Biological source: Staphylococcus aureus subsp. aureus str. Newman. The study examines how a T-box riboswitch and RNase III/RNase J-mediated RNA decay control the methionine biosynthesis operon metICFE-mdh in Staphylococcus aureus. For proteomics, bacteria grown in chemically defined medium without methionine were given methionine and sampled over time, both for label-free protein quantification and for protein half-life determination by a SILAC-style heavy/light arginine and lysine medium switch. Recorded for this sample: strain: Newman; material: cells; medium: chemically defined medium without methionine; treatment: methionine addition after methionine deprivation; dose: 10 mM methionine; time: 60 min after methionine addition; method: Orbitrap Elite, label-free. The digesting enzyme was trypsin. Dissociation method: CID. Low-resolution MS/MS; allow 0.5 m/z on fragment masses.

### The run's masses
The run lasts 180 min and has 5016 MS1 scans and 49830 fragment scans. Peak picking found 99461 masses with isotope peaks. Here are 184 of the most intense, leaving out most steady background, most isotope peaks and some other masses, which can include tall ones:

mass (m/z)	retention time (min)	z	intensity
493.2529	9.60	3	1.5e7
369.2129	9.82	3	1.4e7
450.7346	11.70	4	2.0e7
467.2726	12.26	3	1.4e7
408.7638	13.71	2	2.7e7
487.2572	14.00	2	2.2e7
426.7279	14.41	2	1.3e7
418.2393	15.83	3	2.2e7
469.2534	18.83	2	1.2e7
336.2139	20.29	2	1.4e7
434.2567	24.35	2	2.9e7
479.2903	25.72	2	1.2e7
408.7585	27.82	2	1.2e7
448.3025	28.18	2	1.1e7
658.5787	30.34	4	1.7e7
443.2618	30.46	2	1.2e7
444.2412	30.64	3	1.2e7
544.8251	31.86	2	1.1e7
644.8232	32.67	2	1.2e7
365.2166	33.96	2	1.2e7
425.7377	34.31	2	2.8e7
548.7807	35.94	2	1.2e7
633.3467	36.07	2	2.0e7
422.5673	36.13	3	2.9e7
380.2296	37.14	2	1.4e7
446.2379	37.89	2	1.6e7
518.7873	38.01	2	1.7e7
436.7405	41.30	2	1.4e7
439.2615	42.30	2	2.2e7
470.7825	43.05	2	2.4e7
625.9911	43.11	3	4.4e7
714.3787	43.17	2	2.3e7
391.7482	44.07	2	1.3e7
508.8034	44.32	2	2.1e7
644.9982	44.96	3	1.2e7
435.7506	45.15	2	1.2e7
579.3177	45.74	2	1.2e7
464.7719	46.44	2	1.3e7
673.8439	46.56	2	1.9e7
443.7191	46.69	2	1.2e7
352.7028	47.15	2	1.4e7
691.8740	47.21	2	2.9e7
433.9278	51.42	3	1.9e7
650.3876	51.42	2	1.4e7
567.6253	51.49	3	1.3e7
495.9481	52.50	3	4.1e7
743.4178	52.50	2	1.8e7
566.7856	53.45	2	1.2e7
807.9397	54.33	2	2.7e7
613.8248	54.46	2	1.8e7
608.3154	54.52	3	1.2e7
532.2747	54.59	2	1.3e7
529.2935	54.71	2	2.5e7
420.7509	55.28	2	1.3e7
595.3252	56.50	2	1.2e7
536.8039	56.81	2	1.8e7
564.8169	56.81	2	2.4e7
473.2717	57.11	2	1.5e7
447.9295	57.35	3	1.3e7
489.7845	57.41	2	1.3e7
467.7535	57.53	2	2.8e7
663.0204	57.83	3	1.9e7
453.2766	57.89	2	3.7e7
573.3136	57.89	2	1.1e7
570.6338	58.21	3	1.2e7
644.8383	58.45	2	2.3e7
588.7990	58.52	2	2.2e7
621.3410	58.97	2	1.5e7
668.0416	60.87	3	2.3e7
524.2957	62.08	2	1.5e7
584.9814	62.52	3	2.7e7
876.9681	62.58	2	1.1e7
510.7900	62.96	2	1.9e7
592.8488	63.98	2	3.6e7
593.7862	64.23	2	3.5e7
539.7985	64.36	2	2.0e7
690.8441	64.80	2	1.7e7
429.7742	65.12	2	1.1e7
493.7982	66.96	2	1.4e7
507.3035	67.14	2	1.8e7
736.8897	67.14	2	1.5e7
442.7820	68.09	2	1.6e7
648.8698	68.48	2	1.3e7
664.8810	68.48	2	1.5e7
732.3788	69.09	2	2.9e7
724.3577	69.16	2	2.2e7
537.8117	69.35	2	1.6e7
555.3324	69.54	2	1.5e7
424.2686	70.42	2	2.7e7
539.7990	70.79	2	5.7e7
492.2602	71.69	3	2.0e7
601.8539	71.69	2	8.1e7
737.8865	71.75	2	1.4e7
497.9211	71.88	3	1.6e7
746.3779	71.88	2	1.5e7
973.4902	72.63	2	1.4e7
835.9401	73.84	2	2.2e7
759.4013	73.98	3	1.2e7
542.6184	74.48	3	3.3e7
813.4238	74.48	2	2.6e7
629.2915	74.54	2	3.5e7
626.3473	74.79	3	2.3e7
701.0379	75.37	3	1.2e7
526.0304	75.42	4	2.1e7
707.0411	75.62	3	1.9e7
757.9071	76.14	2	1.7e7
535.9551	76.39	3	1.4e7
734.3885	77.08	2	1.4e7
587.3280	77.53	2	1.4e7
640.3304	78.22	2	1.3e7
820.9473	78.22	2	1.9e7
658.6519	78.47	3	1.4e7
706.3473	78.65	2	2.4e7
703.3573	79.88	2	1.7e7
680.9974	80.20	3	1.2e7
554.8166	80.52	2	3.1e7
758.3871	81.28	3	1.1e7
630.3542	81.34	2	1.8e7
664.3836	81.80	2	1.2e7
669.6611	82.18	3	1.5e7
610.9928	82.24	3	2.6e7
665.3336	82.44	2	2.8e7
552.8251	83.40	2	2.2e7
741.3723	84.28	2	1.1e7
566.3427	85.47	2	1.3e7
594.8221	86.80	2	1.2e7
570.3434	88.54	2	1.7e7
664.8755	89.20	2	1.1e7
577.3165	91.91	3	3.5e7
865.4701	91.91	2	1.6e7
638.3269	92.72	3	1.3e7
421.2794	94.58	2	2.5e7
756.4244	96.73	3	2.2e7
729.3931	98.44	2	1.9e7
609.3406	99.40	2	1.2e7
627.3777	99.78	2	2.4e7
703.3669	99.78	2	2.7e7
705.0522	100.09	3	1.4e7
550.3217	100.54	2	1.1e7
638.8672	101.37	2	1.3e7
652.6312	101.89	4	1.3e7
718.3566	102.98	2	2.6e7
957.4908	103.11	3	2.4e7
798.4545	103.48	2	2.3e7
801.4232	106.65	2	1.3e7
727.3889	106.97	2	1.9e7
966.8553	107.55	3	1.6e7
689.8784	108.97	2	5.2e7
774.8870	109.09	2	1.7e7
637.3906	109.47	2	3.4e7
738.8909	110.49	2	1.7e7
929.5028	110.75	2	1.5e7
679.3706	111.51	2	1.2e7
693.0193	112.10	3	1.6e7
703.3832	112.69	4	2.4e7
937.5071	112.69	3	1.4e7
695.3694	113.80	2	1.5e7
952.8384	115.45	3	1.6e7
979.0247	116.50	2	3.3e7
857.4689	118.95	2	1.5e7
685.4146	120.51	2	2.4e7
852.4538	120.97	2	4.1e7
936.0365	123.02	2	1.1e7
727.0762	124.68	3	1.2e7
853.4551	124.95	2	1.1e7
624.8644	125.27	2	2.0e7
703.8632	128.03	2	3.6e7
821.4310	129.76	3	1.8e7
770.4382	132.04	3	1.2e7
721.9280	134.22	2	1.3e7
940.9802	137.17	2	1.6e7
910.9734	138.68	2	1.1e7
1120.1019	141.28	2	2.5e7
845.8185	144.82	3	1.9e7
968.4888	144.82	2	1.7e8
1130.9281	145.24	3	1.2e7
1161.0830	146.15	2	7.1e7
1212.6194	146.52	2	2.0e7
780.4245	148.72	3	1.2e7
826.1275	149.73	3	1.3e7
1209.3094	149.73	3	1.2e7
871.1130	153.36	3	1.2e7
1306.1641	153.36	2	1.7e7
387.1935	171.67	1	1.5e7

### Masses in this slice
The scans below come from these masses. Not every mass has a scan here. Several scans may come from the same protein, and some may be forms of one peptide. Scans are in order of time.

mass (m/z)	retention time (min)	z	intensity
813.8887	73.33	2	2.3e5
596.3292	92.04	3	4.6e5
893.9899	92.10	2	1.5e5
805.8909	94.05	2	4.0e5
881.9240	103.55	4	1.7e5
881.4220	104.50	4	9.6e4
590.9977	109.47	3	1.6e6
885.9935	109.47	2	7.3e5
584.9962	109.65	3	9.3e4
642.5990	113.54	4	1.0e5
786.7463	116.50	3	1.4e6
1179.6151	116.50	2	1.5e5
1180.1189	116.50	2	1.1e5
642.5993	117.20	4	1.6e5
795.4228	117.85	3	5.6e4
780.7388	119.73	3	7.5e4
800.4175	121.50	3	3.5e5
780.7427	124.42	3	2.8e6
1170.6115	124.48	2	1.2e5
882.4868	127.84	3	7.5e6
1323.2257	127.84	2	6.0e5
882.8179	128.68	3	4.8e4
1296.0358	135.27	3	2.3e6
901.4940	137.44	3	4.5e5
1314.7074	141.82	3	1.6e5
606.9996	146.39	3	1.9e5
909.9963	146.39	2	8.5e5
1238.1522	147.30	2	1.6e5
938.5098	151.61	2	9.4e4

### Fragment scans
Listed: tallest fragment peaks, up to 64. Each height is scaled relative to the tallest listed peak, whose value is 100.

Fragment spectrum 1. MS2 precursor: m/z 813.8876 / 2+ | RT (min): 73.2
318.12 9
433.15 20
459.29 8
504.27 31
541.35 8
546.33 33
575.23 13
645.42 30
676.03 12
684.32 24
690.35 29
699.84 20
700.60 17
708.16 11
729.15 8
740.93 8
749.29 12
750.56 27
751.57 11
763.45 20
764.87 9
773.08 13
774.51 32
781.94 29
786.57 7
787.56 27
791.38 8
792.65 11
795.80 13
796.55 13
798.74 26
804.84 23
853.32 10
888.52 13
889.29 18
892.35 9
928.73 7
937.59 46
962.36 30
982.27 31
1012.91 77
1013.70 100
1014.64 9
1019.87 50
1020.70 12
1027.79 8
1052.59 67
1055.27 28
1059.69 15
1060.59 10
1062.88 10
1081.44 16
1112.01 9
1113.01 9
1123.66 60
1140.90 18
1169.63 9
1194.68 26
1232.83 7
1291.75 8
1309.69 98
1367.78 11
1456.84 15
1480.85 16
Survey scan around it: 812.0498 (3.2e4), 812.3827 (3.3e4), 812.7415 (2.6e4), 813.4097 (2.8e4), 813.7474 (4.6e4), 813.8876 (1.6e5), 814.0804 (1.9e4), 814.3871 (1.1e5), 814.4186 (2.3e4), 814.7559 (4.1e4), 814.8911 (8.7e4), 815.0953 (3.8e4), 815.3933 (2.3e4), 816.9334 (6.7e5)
Candidate sequences:
1. [Carbamidomethyl]-IM[Oxidation]DAADYEVSQAIK, 85%
2. another sequence or form, 15%
From: 3-hexulose-6-phosphate synthase (SAV0570, Q99W39)
Peaks accounted for:
318.12 → b2
433.15 → b3
459.29 → y4
504.27 → b4
546.33 → y5
575.23 → b5
645.42 → y6
690.35 → b6
729.15 → y13²⁺
774.51 → y7
804.84 → prec-H2O²⁺
853.32 → b7
937.59 → y8
1052.59 → y9
1081.44 → b9
1123.66 → y10
1194.68 → y11
1291.75 → y12-H2O
1309.69 → y12
1367.78 → b12
1456.84 → y13
1480.85 → b13

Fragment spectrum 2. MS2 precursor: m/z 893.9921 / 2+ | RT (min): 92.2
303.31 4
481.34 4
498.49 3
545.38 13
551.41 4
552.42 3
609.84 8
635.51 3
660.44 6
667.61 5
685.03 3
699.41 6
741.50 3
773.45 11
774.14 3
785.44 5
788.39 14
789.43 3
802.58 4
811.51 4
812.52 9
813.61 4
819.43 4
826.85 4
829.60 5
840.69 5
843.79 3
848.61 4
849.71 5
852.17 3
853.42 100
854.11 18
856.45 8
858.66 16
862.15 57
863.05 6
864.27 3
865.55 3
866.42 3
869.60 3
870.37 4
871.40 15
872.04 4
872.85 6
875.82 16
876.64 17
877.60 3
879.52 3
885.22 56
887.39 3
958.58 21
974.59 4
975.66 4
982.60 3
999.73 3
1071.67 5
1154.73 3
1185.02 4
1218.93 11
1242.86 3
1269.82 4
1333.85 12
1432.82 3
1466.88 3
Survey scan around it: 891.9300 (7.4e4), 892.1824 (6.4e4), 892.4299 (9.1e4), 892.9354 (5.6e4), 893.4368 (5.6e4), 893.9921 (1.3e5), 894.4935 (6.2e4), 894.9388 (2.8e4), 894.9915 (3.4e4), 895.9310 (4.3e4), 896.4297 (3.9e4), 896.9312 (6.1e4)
Candidate sequences:
1. QLLVDM[Oxidation]IAVQDLEKR, 99%
From: 3-hexulose-6-phosphate synthase (SAV0570, Q99W39)
Peaks accounted for:
303.31 → y2
545.38 → y4
551.41 → b5-H2O
609.84 → y10²⁺
660.44 → y5
667.61 → y11²⁺
699.41 → b6-NH3
773.45 → y13²⁺
788.39 → y6
789.43 → y6+i
811.51 → b7-H2O
812.52 → b7-NH3
813.61 → b7-NH3+i
829.60 → b7
869.60 → y7-H2O
885.22 → prec-H2O²⁺
958.58 → y8
982.60 → b9-NH3
999.73 → b9
1071.67 → y9
1218.93 → y10
1242.86 → b11
1333.85 → y11
1432.82 → y12
1466.88 → b13-H2O

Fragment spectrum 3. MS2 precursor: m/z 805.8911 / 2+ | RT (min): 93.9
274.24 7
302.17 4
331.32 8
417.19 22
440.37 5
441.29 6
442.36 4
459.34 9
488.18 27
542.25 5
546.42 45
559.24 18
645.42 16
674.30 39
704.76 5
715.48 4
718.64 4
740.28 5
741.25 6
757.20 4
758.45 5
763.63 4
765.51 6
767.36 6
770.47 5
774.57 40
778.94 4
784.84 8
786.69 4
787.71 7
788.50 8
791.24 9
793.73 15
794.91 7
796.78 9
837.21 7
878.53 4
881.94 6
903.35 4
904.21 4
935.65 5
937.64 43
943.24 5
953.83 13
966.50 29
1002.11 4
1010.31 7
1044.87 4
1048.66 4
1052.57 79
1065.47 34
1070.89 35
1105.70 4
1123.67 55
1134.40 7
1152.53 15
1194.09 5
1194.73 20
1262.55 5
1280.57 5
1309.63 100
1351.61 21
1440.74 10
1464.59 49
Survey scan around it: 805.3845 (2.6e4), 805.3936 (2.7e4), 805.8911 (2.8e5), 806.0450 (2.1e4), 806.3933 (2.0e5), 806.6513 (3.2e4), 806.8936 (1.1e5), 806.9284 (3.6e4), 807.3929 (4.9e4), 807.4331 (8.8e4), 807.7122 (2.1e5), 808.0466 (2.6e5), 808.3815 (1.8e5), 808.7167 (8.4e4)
Against scan 1, the neutral mass is about 15.99 Da lighter. Shared peaks include that scan's y5, y6, y7, y8, y9, y10, y11 and y12. Shifted by that mass: that scan's b2 to 302.17, b3 to 417.19, b4 to 488.18, b5 to 559.24, b6 to 674.30.
Candidate sequences:
1. [Carbamidomethyl]-IMDAADYEVSQAIK, 90%
From: 3-hexulose-6-phosphate synthase (SAV0570, Q99W39)
Peaks accounted for:
274.24 → a2
302.17 → b2
331.32 → y3
417.19 → b3
441.29 → y4-H2O
459.34 → y4
488.18 → b4
542.25 → b5-NH3
546.42 → y5
559.24 → b5
645.42 → y6
674.30 → b6
774.57 → y7
796.78 → prec-H2O²⁺
937.64 → y8
966.50 → b8
1052.57 → y9
1065.47 → b9
1105.70 → y10-H2O
1123.67 → y10
1152.53 → b10
1194.73 → y11
1262.55 → b11-H2O
1280.57 → b11
1309.63 → y12
1351.61 → b12
1440.74 → y13
1464.59 → b13

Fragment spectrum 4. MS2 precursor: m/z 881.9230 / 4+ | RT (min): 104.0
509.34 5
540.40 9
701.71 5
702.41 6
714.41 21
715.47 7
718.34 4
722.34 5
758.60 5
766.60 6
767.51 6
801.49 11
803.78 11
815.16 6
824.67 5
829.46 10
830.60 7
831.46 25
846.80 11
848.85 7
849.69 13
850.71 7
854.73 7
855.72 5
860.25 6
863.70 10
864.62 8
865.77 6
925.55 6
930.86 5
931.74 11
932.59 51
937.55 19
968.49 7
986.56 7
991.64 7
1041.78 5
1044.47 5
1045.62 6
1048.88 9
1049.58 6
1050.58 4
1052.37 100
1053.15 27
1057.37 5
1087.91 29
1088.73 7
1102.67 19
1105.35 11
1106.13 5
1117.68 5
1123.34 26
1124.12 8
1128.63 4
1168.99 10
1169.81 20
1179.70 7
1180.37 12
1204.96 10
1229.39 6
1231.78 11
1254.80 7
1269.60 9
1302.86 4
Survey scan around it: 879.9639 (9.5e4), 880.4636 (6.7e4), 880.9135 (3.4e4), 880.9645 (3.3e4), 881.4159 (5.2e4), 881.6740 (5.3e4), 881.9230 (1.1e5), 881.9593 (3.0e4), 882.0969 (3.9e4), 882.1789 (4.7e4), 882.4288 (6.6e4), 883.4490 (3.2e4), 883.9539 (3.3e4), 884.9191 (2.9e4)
Candidate sequences:
1. AKELDEM[Oxidation]GADYIAVHTGYDLQAEGQSPLESLR at M+2, 70%
2. AKELDEM[Oxidation]GADYIAVHTGYDLQ[Deamidated]AEGQSPLESLR at M+1, 5%
3. another sequence or form, 25%
The 1 Da shift has two readings: isotope or deamidation.
From: 3-hexulose-6-phosphate synthase (SAV0570, Q99W39), if the peptide is right
Fragments explained for the leading candidate:
540.40 → b5-NH3
714.41 → y6
715.47 → y6+i
801.49 → y7
932.59 → y17²⁺
968.49 → y9-H2O
986.56 → y9
1048.88 → b19²⁺
1105.35 → b20²⁺
1168.99 → b21²⁺
1204.96 → b22²⁺

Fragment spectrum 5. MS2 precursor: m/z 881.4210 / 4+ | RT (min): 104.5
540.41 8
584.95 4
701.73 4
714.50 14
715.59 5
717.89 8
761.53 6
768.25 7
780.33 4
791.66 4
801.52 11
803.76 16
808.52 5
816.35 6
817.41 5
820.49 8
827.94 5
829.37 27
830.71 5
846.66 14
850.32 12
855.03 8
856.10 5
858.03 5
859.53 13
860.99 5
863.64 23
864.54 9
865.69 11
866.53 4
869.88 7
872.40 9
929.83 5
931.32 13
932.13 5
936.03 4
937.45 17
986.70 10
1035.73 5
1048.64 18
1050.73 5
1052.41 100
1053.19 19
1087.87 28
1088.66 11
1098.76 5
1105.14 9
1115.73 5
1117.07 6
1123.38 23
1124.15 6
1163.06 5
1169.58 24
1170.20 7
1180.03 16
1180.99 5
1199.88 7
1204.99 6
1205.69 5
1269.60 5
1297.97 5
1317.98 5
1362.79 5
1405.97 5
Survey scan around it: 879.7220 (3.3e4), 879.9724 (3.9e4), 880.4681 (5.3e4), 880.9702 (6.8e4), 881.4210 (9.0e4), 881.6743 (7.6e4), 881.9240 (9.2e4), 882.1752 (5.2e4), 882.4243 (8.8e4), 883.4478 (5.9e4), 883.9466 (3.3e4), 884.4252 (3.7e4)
Candidate sequences:
1. AKELDEM[Oxidation]GADYIAVHTGYDLQAEGQSPLESLR, 90%
From: 3-hexulose-6-phosphate synthase (SAV0570, Q99W39)
Peaks accounted for:
540.41 → b5-NH3
714.50 → y6
715.59 → y6+i
801.52 → y7
803.76 → b22³⁺
846.66 → b23³⁺
865.69 → b24³⁺
937.45 → b26³⁺
986.70 → y9
1048.64 → b19²⁺
1050.73 → y19²⁺
1105.14 → b20²⁺
1115.73 → y10

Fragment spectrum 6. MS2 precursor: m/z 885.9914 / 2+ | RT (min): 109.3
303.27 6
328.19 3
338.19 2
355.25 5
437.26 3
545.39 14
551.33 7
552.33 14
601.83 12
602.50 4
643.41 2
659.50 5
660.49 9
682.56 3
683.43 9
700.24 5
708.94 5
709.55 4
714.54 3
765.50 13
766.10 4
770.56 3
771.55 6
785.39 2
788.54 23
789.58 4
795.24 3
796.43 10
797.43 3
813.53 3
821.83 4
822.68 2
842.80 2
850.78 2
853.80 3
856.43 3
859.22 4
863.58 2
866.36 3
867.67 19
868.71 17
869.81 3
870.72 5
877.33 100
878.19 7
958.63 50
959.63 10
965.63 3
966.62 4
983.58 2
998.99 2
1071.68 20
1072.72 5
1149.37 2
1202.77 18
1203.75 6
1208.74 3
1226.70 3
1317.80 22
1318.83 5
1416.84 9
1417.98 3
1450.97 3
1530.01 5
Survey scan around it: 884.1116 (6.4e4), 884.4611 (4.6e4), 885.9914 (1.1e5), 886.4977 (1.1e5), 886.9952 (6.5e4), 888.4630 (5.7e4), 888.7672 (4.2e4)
Compared with scan 2, the neutral mass is about 16.00 Da lighter. Recurring here: scan 2's y2, y4, y5, y6, y8 and y9. Moved by the same mass, divided by the ion's charge: that scan's b7 to 813.53, b9 to 983.58, b11 to 1226.70, y10 to 1202.77, y10²⁺ to 601.83.
Candidate sequences:
1. QLLVDMIAVQDLEKR, 99%
From: 3-hexulose-6-phosphate synthase (SAV0570, Q99W39)
Peaks accounted for:
303.27 → y2
355.25 → b3
437.26 → b4-NH3
545.39 → y4
551.33 → b5-H2O
552.33 → b5-NH3
601.83 → y10²⁺
643.41 → y5-NH3
659.50 → y11²⁺
660.49 → y5
682.56 → b6-H2O
683.43 → b6-NH3
708.94 → y12²⁺
765.50 → y13²⁺
770.56 → y6-H2O
771.55 → y6-NH3
788.54 → y6
789.58 → y6+i
796.43 → b7-NH3
797.43 → b7-NH3+i
813.53 → b7
867.67 → b8-NH3
877.33 → prec-H2O²⁺
958.63 → y8
959.63 → y8+i
965.63 → b9-H2O
966.62 → b9-NH3
983.58 → b9
1071.68 → y9
1072.72 → y9+i
1202.77 → y10
1203.75 → y10+i
1208.74 → b11-H2O
1226.70 → b11
1317.80 → y11
1318.83 → y11+i
1416.84 → y12
1417.98 → y12+i
1450.97 → b13-H2O
1530.01 → y13

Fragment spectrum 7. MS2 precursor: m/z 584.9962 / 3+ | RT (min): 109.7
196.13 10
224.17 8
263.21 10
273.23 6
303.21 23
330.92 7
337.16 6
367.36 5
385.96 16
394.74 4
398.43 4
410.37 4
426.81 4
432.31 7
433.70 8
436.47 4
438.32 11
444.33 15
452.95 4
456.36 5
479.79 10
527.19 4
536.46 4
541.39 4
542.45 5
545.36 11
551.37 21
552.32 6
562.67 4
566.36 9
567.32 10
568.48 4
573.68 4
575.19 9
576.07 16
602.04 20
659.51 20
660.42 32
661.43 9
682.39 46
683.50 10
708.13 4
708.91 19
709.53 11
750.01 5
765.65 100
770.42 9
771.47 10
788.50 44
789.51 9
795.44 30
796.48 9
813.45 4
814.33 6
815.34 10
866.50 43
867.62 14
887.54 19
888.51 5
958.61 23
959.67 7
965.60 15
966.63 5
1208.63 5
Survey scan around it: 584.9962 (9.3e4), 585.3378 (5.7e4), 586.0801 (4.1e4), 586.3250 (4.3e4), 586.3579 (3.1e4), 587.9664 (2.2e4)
Candidate sequences: unassigned

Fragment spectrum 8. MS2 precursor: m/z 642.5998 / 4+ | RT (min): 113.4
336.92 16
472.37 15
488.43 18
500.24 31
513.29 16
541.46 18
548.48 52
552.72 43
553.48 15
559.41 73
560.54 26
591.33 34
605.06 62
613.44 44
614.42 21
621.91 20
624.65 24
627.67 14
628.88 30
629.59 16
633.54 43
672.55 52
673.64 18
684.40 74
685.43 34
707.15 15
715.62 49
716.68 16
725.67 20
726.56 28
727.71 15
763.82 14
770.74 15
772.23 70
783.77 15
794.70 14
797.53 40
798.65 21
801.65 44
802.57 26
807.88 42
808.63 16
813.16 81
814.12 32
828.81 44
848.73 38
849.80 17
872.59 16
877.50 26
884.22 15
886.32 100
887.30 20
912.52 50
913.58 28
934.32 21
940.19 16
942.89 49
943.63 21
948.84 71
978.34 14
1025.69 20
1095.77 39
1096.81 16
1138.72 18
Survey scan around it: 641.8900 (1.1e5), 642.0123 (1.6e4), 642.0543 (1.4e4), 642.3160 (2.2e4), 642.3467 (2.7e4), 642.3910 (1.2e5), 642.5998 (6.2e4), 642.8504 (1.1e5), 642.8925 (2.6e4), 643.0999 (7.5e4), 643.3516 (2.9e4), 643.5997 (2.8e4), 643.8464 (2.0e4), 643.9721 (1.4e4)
Candidate sequences:
1. M[Oxidation]E[Dehydrated]LQLAIDLLNKEDAAELANKVK, 85%
2. another sequence or form, 15%
From: 3-hexulose-6-phosphate synthase (SAV0570, Q99W39)
Peaks accounted for:
336.92 → y6²⁺
472.37 → y9²⁺ or a4
488.43 → y4
500.24 → b4
541.46 → y5-H2O
552.72 → y15³⁺
559.41 → y5
560.54 → y5+i
591.33 → y16³⁺
613.44 → b5
614.42 → b5+i
628.88 → y17³⁺
672.55 → y6
673.64 → y6+i
684.40 → b6
685.43 → b6+i
715.62 → y13²⁺
770.74 → y21³⁺
772.23 → y14²⁺
797.53 → b7
798.65 → b7+i
801.65 → y7
802.57 → y7+i
807.88 → b22³⁺ or y22³⁺
813.16 → b14²⁺
828.81 → y15²⁺
848.73 → b15²⁺
872.59 → y8
884.22 → b16²⁺
886.32 → y16²⁺
912.52 → b8
913.58 → b8+i
942.89 → y17²⁺
943.63 → y9
948.84 → b17²⁺
978.34 → y18²⁺
1025.69 → b9 or y19-H2O²⁺
1138.72 → b10

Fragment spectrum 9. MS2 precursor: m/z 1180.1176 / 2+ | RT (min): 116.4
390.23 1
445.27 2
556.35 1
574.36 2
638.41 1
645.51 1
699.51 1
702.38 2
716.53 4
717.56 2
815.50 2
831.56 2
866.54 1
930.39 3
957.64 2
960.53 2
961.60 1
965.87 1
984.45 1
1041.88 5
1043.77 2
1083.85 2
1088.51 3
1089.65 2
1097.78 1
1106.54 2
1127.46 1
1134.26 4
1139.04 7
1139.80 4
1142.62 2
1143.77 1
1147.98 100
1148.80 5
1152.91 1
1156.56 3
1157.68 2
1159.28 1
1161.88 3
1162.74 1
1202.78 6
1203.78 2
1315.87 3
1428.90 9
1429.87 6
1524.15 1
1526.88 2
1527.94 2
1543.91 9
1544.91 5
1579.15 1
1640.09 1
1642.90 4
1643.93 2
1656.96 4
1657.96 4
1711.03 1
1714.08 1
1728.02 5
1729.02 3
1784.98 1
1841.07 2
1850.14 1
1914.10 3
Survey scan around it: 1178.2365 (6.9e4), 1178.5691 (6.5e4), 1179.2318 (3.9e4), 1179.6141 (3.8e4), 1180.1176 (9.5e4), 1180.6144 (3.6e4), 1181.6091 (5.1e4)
Candidate sequences:
1. M[Oxidation]ELQLAIDLLNKEDAAELANK at M+1, 99%
From: 3-hexulose-6-phosphate synthase (SAV0570, Q99W39)
Peaks accounted for:
702.38 → b6
716.53 → y7
717.56 → y7+i
831.56 → y8
960.53 → y9
961.60 → y9+i
1041.88 → y19²⁺
1043.77 → b9
1202.78 → y11
1203.78 → y11+i
1315.87 → y12
1428.90 → y13
1429.87 → y13+i
1527.94 → b13
1543.91 → y14
1544.91 → y14+i
1642.90 → b14
1643.93 → b14+i
1656.96 → y15
1657.96 → y15+i
1728.02 → y16
1729.02 → y16+i
1784.98 → b16
1914.10 → b17

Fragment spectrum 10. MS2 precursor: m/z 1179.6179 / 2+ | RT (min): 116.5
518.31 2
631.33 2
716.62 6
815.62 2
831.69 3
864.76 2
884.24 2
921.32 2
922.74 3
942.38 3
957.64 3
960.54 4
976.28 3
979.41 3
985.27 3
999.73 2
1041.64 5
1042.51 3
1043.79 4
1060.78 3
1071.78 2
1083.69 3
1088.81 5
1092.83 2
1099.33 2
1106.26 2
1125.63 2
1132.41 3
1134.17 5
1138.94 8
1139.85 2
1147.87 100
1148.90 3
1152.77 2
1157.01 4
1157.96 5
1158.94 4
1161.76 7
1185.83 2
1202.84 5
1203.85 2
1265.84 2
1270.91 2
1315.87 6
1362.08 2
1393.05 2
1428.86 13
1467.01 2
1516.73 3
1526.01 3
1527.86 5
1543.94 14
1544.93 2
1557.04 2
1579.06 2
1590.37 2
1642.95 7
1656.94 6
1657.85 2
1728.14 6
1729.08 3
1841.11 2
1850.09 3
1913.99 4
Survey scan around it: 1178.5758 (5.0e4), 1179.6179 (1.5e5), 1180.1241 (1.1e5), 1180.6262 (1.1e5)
Candidate sequences:
1. M[Oxidation]ELQLAIDLLNKEDAAELANK, 99%
From: 3-hexulose-6-phosphate synthase (SAV0570, Q99W39)
Peaks accounted for:
518.31 → b4
716.62 → y7
815.62 → b7
831.69 → y8
960.54 → y9
985.27 → y18²⁺
1043.79 → b9
1088.81 → y10
1106.26 → y20²⁺
1138.94 → b10-H2O
1202.84 → y11
1203.85 → y11+i
1270.91 → b11
1315.87 → y12
1428.86 → y13
1526.01 → y14-H2O
1527.86 → b13
1543.94 → y14
1544.93 → y14+i
1642.95 → b14
1656.94 → y15
1657.85 → y15+i
1728.14 → y16
1729.08 → y16+i
1841.11 → y17
1913.99 → b17

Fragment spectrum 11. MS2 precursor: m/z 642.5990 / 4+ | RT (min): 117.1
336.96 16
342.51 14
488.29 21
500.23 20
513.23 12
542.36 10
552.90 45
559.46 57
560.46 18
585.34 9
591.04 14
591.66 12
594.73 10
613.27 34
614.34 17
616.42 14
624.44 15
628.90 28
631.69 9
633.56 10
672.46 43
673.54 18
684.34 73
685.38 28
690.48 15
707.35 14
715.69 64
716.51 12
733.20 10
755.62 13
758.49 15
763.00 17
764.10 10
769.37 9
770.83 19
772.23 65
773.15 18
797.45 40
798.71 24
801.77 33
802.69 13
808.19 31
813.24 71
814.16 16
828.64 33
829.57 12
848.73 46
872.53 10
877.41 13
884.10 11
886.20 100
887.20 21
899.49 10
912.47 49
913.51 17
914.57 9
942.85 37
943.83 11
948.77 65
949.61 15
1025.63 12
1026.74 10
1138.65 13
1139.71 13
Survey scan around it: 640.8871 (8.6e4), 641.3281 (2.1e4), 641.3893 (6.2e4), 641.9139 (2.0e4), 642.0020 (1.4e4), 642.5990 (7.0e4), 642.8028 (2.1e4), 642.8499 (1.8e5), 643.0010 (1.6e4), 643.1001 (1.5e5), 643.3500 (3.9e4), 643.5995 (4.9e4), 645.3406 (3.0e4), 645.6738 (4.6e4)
Same precursor as scan 8, but 4 min later. Recurring here: that scan's y6²⁺, y8, y13²⁺, y14²⁺, y15²⁺, y15³⁺, y16²⁺ and y17²⁺.
Candidate sequences:
1. M[Oxidation]E[Dehydrated]LQLAIDLLNKEDAAELANKVK, 80%
2. another sequence or form, 20%
From: 3-hexulose-6-phosphate synthase (SAV0570, Q99W39), if the peptide is right
Peaks accounted for:
336.96 → y6²⁺
488.29 → y4
500.23 → b4
542.36 → y5-NH3
552.90 → y15³⁺
559.46 → y5
560.46 → y5+i
613.27 → b5
614.34 → b5+i
672.46 → y6
673.54 → y6+i
684.34 → b6
685.38 → b6+i
715.69 → y13²⁺
755.62 → b13²⁺
772.23 → y14²⁺
797.45 → b7
813.24 → b14²⁺
828.64 → y15²⁺
848.73 → b15²⁺
872.53 → y8
884.10 → b16²⁺
886.20 → y16²⁺
912.47 → b8
913.51 → b8+i
942.85 → y17²⁺
948.77 → b17²⁺
1025.63 → b9 or y19-H2O²⁺
1138.65 → b10

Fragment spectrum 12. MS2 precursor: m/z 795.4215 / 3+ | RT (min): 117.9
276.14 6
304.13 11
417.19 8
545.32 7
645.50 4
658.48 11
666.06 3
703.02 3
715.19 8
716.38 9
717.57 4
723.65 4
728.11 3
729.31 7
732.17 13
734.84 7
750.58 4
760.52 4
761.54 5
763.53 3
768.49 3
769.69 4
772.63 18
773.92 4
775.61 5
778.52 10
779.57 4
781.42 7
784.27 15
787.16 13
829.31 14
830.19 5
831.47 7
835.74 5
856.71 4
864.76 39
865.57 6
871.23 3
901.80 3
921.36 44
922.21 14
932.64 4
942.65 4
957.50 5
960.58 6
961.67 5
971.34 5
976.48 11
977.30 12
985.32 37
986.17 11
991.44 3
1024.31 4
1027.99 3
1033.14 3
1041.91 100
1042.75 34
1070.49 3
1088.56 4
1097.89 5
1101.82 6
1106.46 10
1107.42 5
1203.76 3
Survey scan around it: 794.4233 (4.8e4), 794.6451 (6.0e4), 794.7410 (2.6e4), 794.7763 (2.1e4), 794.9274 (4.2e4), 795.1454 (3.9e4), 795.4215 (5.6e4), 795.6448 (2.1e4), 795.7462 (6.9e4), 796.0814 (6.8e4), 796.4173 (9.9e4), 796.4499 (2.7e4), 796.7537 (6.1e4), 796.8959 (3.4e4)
Against scan 10, this peptide measures about 26.02 Da heavier. The peaks in common include scan 10's y7, y8, y9, y10, y18²⁺ and y20²⁺.
Candidate sequences:
1. [Acetyl]-MELQLAIDLLNKEDAAELANK, 99%
From: 3-hexulose-6-phosphate synthase (SAV0570, Q99W39)
Peaks accounted for:
645.50 → y6
658.48 → y12²⁺
715.19 → y13²⁺
716.38 → y7
717.57 → y7+i
772.63 → y14²⁺
829.31 → y15²⁺
831.47 → y8
864.76 → y16²⁺
921.36 → y17²⁺
960.58 → y9
961.67 → y9+i
976.48 → y18-NH3²⁺ or y18-H2O²⁺
985.32 → y18²⁺
1041.91 → y19²⁺
1088.56 → y10
1106.46 → y20²⁺

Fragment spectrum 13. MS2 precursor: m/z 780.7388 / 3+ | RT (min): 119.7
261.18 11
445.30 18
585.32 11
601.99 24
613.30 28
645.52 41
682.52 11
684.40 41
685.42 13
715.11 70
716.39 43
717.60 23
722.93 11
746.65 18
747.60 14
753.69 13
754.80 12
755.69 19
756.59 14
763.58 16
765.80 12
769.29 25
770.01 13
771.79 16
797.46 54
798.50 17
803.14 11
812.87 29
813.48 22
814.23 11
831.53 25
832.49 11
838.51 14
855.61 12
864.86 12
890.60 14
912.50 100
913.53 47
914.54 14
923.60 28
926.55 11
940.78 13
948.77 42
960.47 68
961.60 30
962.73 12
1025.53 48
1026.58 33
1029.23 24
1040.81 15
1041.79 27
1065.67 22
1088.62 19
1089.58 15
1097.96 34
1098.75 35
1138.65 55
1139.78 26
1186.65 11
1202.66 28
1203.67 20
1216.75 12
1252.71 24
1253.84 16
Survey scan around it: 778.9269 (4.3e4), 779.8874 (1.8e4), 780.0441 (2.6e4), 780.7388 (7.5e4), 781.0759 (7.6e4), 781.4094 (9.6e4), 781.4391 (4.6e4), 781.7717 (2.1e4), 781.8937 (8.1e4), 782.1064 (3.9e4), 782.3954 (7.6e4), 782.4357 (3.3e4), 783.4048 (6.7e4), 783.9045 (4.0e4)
Against scan 10, the neutral mass is about 18.03 Da lighter. Recurring here: that scan's y7, y8, y9, y10 and y11. Shifted by that mass: scan 10's b7 to 797.46, b9 to 1025.53, b11 to 1252.71.
Candidate sequences:
1. M[Oxidation]E[Dehydrated]LQLAIDLLNKEDAAELANK, 50%
2. M[Oxidation]ELQLAID[Dehydrated]LLNKEDAAELANK, 35%
Same sequence; the site is what is uncertain.
From: 3-hexulose-6-phosphate synthase (SAV0570, Q99W39)
Fragments explained for the leading candidate:
261.18 → y2
445.30 → y4
585.32 → a5
601.99 → y11²⁺
613.30 → b5
645.52 → y6
684.40 → b6
685.42 → b6+i
715.11 → y13²⁺
716.39 → y7
746.65 → b13-H2O²⁺
755.69 → b13²⁺
763.58 → y14-H2O²⁺
797.46 → b7
798.50 → b7+i
812.87 → b14²⁺
831.53 → y8
832.49 → y8+i
855.61 → y16-H2O²⁺
912.50 → b8
913.53 → b8+i
948.77 → b17²⁺
960.47 → y9
961.60 → y9+i
1025.53 → b9
1026.58 → b9+i
1040.81 → b19²⁺
1041.79 → y19²⁺
1088.62 → y10
1089.58 → y10+i
1097.96 → b20²⁺
1138.65 → b10
1139.78 → b10+i
1202.66 → y11
1203.67 → y11+i
1252.71 → b11
1253.84 → b11+i

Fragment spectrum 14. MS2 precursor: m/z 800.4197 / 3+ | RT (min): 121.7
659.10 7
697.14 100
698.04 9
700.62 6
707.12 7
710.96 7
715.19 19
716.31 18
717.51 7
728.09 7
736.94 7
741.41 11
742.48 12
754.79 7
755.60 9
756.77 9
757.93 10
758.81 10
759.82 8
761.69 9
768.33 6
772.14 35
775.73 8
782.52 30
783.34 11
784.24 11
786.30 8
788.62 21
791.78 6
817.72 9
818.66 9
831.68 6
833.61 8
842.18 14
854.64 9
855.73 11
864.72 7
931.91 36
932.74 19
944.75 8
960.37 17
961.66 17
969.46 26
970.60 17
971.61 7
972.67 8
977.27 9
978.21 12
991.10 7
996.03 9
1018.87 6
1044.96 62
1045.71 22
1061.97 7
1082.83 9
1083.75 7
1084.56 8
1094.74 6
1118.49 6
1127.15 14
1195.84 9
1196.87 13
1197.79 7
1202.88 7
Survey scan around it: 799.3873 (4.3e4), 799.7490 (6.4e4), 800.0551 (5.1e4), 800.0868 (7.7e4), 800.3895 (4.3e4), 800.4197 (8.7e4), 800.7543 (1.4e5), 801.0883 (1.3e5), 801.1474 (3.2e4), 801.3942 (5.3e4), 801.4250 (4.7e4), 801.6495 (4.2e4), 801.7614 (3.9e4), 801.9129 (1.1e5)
Candidate sequences:
1. [Carbamidomethyl]-MELQLAIDLLNKEDAAELANK, 45%
2. another sequence or form, 55%
From: 3-hexulose-6-phosphate synthase (SAV0570, Q99W39), if the peptide is right
Peaks accounted for:
715.19 → y13²⁺
772.14 → y14²⁺
960.37 → y9
978.21 → b17²⁺
1084.56 → b9
1127.15 → b20²⁺

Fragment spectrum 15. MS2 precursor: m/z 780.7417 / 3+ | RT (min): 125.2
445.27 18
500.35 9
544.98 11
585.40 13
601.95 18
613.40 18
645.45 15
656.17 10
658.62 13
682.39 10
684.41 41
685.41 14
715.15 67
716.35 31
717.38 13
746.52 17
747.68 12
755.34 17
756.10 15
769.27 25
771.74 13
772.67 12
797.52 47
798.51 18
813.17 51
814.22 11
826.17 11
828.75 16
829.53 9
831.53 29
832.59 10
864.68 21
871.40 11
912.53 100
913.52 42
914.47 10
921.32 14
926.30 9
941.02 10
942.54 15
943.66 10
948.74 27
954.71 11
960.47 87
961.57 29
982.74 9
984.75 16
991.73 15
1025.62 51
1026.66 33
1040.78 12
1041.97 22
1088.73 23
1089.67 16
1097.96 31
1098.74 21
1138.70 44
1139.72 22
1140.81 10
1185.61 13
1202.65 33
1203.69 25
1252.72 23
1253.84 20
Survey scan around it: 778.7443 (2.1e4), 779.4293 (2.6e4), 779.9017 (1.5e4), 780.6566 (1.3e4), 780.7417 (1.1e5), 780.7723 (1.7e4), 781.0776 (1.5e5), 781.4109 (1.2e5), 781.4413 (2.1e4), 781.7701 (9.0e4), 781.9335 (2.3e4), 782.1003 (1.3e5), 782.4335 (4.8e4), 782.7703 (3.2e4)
Compared with scan 10, this peptide measures about 18.02 Da lighter. Shared peaks include that scan's y8, y9 and y11. Shifted by that mass: scan 10's b4 to 500.35, b7 to 797.52, b9 to 1025.62, b11 to 1252.72.
Candidate sequences:
1. M[Oxidation]E[Dehydrated]LQLAIDLLNKEDAAELANK, 90%
From: 3-hexulose-6-phosphate synthase (SAV0570, Q99W39)
Peaks accounted for:
445.27 → y4
500.35 → b4
544.98 → y10²⁺
585.40 → a5
601.95 → y11²⁺
613.40 → b5
645.45 → y6
658.62 → y12²⁺
684.41 → b6
685.41 → b6+i
715.15 → y13²⁺
797.52 → b7
798.51 → b7+i
813.17 → b14²⁺
831.53 → y8
832.59 → y8+i
864.68 → y16²⁺
912.53 → b8
913.52 → b8+i
921.32 → y17²⁺
942.54 → y9-H2O
943.66 → y9-H2O+i
948.74 → b17²⁺
960.47 → y9
961.57 → y9+i
1025.62 → b9
1026.66 → b9+i
1040.78 → b19²⁺
1041.97 → y19²⁺
1088.73 → y10 or b20-H2O²⁺
1097.96 → b20²⁺
1138.70 → b10
1139.72 → b10+i
1185.61 → y11-NH3
1202.65 → y11
1203.69 → y11+i
1252.72 → b11
1253.84 → b11+i

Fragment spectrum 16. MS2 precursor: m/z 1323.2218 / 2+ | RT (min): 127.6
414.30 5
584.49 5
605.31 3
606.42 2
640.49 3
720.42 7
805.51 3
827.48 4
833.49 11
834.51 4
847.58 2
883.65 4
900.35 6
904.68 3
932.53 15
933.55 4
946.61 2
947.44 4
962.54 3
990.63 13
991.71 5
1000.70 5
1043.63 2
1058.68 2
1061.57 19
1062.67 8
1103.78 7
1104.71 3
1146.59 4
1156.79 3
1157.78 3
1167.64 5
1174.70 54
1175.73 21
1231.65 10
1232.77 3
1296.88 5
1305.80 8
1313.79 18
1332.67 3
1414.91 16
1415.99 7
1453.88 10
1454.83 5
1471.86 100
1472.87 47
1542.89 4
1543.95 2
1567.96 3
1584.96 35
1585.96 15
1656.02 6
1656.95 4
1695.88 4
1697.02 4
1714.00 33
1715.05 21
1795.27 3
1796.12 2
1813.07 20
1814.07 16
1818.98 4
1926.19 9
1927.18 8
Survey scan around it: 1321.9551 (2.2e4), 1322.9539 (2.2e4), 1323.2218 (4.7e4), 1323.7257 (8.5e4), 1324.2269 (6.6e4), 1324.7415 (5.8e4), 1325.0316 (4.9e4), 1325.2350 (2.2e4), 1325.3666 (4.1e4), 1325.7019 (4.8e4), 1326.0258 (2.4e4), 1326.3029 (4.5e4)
Candidate sequences:
1. VKDYVDIVEIGTPIIYNEGLPAVK, 99%
From: 3-hexulose-6-phosphate synthase (SAV0570, Q99W39)
Peaks accounted for:
414.30 → y4
584.49 → y6
605.31 → b5
720.42 → b6
805.51 → a7
827.48 → y8
833.49 → b7
834.51 → b7+i
904.68 → a8
932.53 → b8
933.55 → b8+i
990.63 → y9
991.71 → y9+i
1043.63 → b9-H2O
1061.57 → b9
1062.67 → b9+i
1103.78 → y10
1104.71 → y10+i
1174.70 → b10
1175.73 → b10+i
1231.65 → b11
1232.77 → b11+i
1313.79 → y12
1332.67 → b12
1414.91 → y13
1415.99 → y13+i
1453.88 → y14-H2O
1471.86 → y14
1472.87 → y14+i
1542.89 → b14
1543.95 → b14+i
1567.96 → y15-NH3
1584.96 → y15
1585.96 → y15+i
1656.02 → b15
1656.95 → b15+i
1714.00 → y16
1715.05 → y16+i
1813.07 → y17
1814.07 → y17+i
1818.98 → b16
1926.19 → y18
1927.18 → y18+i

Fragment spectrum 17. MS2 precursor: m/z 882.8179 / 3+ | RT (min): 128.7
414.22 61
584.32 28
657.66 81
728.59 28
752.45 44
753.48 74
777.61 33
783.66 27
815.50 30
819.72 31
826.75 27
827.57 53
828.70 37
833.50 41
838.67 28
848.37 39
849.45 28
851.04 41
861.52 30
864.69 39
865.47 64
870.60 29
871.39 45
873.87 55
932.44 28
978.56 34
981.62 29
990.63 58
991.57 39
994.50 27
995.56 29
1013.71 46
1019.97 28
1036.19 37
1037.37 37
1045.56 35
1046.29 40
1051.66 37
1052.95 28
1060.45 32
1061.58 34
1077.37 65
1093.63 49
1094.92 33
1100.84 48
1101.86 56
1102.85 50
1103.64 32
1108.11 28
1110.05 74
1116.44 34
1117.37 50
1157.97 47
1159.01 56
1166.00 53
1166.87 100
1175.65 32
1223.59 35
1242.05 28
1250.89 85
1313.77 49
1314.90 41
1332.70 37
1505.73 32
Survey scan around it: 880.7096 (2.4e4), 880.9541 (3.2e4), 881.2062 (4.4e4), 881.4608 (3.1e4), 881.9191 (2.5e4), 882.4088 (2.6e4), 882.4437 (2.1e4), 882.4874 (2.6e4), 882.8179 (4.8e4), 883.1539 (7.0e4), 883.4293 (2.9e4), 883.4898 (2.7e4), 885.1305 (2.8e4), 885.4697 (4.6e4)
Candidate sequences:
1. VKDYVDIVEIGTPIIYNEGLPAVK at M+1, 85%
2. another sequence or form, 15%
From: 3-hexulose-6-phosphate synthase (SAV0570, Q99W39)
Peaks accounted for:
414.22 → y4
584.32 → y6
657.66 → y12²⁺
827.57 → y8
833.50 → b7
932.44 → b8
990.63 → y9
991.57 → y9+i
1060.45 → b19²⁺
1061.58 → b9
1242.05 → b23-NH3²⁺
1313.77 → y12
1314.90 → y12+i
1332.70 → b12

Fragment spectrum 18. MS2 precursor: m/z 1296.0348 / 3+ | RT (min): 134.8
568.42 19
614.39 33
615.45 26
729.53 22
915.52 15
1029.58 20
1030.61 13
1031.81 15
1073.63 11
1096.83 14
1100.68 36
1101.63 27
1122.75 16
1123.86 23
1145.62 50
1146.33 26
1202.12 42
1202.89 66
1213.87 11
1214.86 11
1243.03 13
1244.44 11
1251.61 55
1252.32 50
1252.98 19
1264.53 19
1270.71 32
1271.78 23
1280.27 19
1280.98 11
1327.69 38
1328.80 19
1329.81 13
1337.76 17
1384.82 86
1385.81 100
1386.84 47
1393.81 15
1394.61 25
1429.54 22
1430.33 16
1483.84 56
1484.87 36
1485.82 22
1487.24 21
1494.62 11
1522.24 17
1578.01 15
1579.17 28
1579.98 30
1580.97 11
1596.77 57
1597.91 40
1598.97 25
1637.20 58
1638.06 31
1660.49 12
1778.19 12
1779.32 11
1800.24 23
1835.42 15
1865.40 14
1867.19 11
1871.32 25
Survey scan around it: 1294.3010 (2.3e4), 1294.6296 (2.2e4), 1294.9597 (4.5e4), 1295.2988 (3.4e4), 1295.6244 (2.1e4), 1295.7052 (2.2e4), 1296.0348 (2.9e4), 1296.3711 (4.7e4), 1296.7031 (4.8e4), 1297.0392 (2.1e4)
Candidate sequences: unidentified

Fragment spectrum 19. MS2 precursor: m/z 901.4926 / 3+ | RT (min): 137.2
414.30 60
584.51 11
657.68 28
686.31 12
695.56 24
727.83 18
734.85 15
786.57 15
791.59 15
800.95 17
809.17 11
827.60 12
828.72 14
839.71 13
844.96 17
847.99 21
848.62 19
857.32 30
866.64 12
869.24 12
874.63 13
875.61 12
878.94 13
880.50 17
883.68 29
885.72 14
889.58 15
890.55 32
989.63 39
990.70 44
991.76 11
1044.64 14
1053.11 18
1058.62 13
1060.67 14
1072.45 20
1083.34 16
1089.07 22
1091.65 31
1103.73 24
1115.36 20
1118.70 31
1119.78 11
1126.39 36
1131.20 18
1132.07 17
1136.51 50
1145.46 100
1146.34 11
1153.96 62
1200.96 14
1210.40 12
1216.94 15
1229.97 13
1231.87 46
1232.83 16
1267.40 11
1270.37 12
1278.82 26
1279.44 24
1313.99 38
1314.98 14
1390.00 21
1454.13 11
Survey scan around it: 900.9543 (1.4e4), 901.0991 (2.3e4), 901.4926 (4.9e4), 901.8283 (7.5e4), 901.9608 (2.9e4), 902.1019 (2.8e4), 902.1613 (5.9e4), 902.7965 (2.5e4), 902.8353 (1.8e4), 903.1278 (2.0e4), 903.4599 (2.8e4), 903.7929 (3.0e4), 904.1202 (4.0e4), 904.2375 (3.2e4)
Candidate sequences:
1. [Carbamidomethyl]-VKDYVDIVEIGTPIIYNEGLPAVK, 50%
2. VK[Carbamidomethyl]DYVDIVEIGTPIIYNEGLPAVK, 10%
3. another sequence or form, 40%
Same sequence; the site is what is uncertain.
From: 3-hexulose-6-phosphate synthase (SAV0570, Q99W39), if the peptide is right
Fragments explained for the leading candidate:
414.30 → y4
584.51 → y6
657.68 → y12²⁺
695.56 → b12²⁺ or y7-H2O
791.59 → b14-H2O²⁺
827.60 → y8
857.32 → b15²⁺
890.55 → b7
989.63 → b8
990.70 → y9
991.76 → y9+i
1103.73 → y10
1118.70 → b9
1119.78 → b9+i
1136.51 → b20-H2O²⁺
1145.46 → b20²⁺
1216.94 → y11
1231.87 → b10
1232.83 → b10+i
1278.82 → b23²⁺
1313.99 → y12
1314.98 → y12+i
1390.00 → b12

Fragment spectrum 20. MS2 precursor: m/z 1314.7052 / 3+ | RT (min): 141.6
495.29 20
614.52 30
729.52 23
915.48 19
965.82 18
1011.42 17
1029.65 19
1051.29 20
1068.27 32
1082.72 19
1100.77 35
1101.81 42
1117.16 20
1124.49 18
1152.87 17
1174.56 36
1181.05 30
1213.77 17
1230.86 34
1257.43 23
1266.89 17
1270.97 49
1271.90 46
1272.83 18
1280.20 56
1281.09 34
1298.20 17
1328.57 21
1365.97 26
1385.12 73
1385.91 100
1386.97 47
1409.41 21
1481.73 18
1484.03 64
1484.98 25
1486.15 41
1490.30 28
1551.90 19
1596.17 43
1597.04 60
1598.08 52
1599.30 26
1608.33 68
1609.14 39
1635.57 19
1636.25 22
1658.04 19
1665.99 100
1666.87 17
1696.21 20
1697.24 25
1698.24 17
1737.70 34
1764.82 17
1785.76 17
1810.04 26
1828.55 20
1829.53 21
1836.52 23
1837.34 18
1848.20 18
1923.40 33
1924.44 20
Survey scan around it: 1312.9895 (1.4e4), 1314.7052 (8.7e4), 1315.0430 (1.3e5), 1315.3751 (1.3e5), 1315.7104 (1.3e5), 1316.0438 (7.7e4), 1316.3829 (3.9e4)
Candidate sequences: unidentified

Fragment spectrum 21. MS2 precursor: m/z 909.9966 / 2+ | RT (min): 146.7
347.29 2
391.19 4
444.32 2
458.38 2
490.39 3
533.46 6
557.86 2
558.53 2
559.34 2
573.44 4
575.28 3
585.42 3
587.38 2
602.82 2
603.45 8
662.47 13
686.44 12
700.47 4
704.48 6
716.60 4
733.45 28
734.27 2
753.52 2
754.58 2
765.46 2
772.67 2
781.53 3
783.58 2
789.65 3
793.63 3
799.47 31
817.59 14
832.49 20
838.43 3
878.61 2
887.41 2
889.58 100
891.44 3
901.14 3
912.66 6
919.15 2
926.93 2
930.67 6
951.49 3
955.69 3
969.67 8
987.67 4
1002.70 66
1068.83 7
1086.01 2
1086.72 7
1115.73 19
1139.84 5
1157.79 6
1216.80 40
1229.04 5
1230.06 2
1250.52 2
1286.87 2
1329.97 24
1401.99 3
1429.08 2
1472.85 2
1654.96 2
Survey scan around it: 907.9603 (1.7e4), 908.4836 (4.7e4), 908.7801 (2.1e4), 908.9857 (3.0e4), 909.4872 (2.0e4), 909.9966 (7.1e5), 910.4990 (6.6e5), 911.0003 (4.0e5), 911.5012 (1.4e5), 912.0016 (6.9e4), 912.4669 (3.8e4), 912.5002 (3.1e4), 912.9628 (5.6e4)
Candidate sequences:
1. FGADVITILGVAEDASIK, 99%
From: 3-hexulose-6-phosphate synthase (SAV0570, Q99W39)
Peaks accounted for:
347.29 → y3
391.19 → b4
490.39 → b5
533.46 → y5
558.53 → y11²⁺
585.42 → b6-H2O
603.45 → b6
662.47 → y6
686.44 → b7-H2O
704.48 → b7
733.45 → y7
734.27 → y7+i
772.67 → y15²⁺
789.65 → a8
799.47 → b8-H2O
817.59 → b8
832.49 → y8
889.58 → y9
901.14 → prec-H2O²⁺
912.66 → b9-H2O
930.67 → b9
969.67 → b10-H2O
987.67 → b10
1002.70 → y10
1068.83 → b11-H2O
1086.72 → b11
1115.73 → y11
1139.84 → b12-H2O
1157.79 → b12
1216.80 → y12
1286.87 → b13
1329.97 → y13
1401.99 → b14
1429.08 → y14
1472.85 → b15

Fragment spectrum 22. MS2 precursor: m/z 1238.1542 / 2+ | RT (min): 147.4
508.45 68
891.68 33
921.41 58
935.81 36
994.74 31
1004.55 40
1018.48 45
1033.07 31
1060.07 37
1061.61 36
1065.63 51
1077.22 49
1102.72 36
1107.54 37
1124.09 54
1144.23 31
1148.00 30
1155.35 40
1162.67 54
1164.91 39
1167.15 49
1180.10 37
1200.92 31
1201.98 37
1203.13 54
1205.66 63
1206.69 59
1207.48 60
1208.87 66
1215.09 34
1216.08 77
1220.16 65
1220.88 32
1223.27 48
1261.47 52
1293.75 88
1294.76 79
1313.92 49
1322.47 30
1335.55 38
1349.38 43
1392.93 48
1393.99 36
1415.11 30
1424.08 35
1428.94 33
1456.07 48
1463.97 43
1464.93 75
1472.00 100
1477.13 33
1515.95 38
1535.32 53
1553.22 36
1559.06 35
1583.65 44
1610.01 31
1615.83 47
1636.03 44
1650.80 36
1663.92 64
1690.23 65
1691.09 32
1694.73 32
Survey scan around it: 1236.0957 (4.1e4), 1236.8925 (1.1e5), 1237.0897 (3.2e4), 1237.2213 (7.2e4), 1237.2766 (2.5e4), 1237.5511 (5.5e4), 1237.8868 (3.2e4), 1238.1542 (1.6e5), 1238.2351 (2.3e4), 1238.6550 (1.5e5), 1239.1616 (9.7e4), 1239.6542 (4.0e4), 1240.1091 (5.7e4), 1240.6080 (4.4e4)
Candidate sequences:
1. [Carbamidomethyl]-DYVDIVEIGTPIIYNEGLPAVK, 25%
2. another sequence or form, 75%
From: 3-hexulose-6-phosphate synthase (SAV0570, Q99W39), if the peptide is right
Peaks accounted for:
891.68 → b7
1004.55 → b8
1061.61 → b9
1162.67 → b10
1313.92 → y12
1415.11 → y13
1472.00 → y14

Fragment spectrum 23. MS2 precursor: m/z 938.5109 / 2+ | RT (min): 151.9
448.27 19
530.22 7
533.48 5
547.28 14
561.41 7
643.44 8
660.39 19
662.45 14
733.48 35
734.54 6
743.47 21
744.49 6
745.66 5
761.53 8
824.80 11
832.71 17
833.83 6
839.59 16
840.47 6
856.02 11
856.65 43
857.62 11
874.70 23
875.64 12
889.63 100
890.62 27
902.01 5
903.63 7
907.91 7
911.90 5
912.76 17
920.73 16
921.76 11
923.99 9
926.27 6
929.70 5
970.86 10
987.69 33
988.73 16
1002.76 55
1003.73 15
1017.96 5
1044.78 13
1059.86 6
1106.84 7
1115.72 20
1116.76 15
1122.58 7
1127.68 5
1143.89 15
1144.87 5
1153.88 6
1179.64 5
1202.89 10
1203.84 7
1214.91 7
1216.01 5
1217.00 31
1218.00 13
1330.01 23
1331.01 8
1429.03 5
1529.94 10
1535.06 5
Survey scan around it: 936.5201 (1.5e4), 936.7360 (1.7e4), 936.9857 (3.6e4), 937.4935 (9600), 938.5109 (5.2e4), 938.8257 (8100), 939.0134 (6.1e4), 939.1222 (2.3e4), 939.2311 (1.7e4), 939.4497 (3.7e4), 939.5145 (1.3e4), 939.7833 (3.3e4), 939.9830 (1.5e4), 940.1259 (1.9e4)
Compared with scan 21, the neutral mass is about 57.03 Da heavier. Shared peaks include scan 21's y7, y8, y9, y10, y11, y12, y13 and y14. Shifted by that mass: that scan's b4 to 448.27, b5 to 547.28, b6 to 660.39, b7 to 761.53, b8 to 874.70.
Candidate sequences:
1. [Carbamidomethyl]-FGADVITILGVAEDASIK, 70%
2. another sequence or form, 30%
From: 3-hexulose-6-phosphate synthase (SAV0570, Q99W39), if the peptide is right
Peaks accounted for:
448.27 → b4
533.48 → y5
547.28 → b5
660.39 → b6
662.45 → y6
733.48 → y7
734.54 → y7+i
743.47 → b7-H2O
744.49 → b7-H2O+i
761.53 → b7
832.71 → y8
833.83 → y8+i
856.65 → b8-H2O
857.62 → b8-H2O+i
874.70 → b8
875.64 → b8+i
889.63 → y9
890.62 → y9+i
929.70 → prec-H2O²⁺
987.69 → b9
988.73 → b9+i
1002.76 → y10
1003.73 → y10+i
1044.78 → b10
1115.72 → y11
1116.76 → y11+i
1143.89 → b11
1144.87 → b11+i
1214.91 → b12
1216.01 → b12+i
1217.00 → y12
1218.00 → y12+i
1330.01 → y13
1331.01 → y13+i
1429.03 → y14
1529.94 → b15

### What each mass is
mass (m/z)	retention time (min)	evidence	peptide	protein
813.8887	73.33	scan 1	[Carbamidomethyl]-IM[Oxidation]DAADYEVSQAIK	SAV0570
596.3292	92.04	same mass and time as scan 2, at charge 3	QLLVDM[Oxidation]IAVQDLEKR	SAV0570
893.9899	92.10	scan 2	QLLVDM[Oxidation]IAVQDLEKR	SAV0570
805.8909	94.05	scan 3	[Carbamidomethyl]-IMDAADYEVSQAIK	SAV0570
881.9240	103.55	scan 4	AKELDEM[Oxidation]GADYIAVHTGYDLQAEGQSPLESLR at M+2 (uncertain)	SAV0570, if the peptide is right
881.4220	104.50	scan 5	AKELDEM[Oxidation]GADYIAVHTGYDLQAEGQSPLESLR	SAV0570
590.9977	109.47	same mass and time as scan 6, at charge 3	QLLVDMIAVQDLEKR	SAV0570
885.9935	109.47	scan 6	QLLVDMIAVQDLEKR	SAV0570
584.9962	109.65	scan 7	unlabelled	-
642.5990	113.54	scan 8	M[Oxidation]E[Dehydrated]LQLAIDLLNKEDAAELANKVK	SAV0570
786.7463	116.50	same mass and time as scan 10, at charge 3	M[Oxidation]ELQLAIDLLNKEDAAELANK	SAV0570
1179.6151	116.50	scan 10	M[Oxidation]ELQLAIDLLNKEDAAELANK	SAV0570
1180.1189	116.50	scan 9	M[Oxidation]ELQLAIDLLNKEDAAELANK at M+1	SAV0570
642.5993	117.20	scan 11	M[Oxidation]E[Dehydrated]LQLAIDLLNKEDAAELANKVK (uncertain)	SAV0570, if the peptide is right
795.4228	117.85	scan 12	[Acetyl]-MELQLAIDLLNKEDAAELANK	SAV0570
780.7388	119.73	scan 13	M[Oxidation]E[Dehydrated]LQLAIDLLNKEDAAELANK (site uncertain)	SAV0570
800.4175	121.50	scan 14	[Carbamidomethyl]-MELQLAIDLLNKEDAAELANK (only a guess)	SAV0570, if the peptide is right
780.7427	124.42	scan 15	M[Oxidation]E[Dehydrated]LQLAIDLLNKEDAAELANK	SAV0570
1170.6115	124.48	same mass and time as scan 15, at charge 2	M[Oxidation]E[Dehydrated]LQLAIDLLNKEDAAELANK	SAV0570
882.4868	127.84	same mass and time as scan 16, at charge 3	VKDYVDIVEIGTPIIYNEGLPAVK	SAV0570
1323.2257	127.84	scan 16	VKDYVDIVEIGTPIIYNEGLPAVK	SAV0570
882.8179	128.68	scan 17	VKDYVDIVEIGTPIIYNEGLPAVK at M+1	SAV0570
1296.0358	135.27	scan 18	unlabelled	-
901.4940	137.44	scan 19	[Carbamidomethyl]-VKDYVDIVEIGTPIIYNEGLPAVK (only a guess)	SAV0570, if the peptide is right
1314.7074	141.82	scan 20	unlabelled	-
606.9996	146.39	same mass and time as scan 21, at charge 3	FGADVITILGVAEDASIK	SAV0570
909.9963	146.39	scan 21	FGADVITILGVAEDASIK	SAV0570
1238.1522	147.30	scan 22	[Carbamidomethyl]-DYVDIVEIGTPIIYNEGLPAVK (only a guess)	SAV0570, if the peptide is right
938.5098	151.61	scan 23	[Carbamidomethyl]-FGADVITILGVAEDASIK (uncertain)	SAV0570, if the peptide is right

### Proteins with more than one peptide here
- Scans 1, 2, 3, 5, 6, 8, 9, 10, 12, 13, 15, 16, 17 and 21: 7 peptides of 3-hexulose-6-phosphate synthase (SAV0570, Q99W39). These scans cover residues 1-45, 62-93 and 105-151 of its 210 residues. Scans 4, 11, 14, 19, 22 and 23 may belong here too.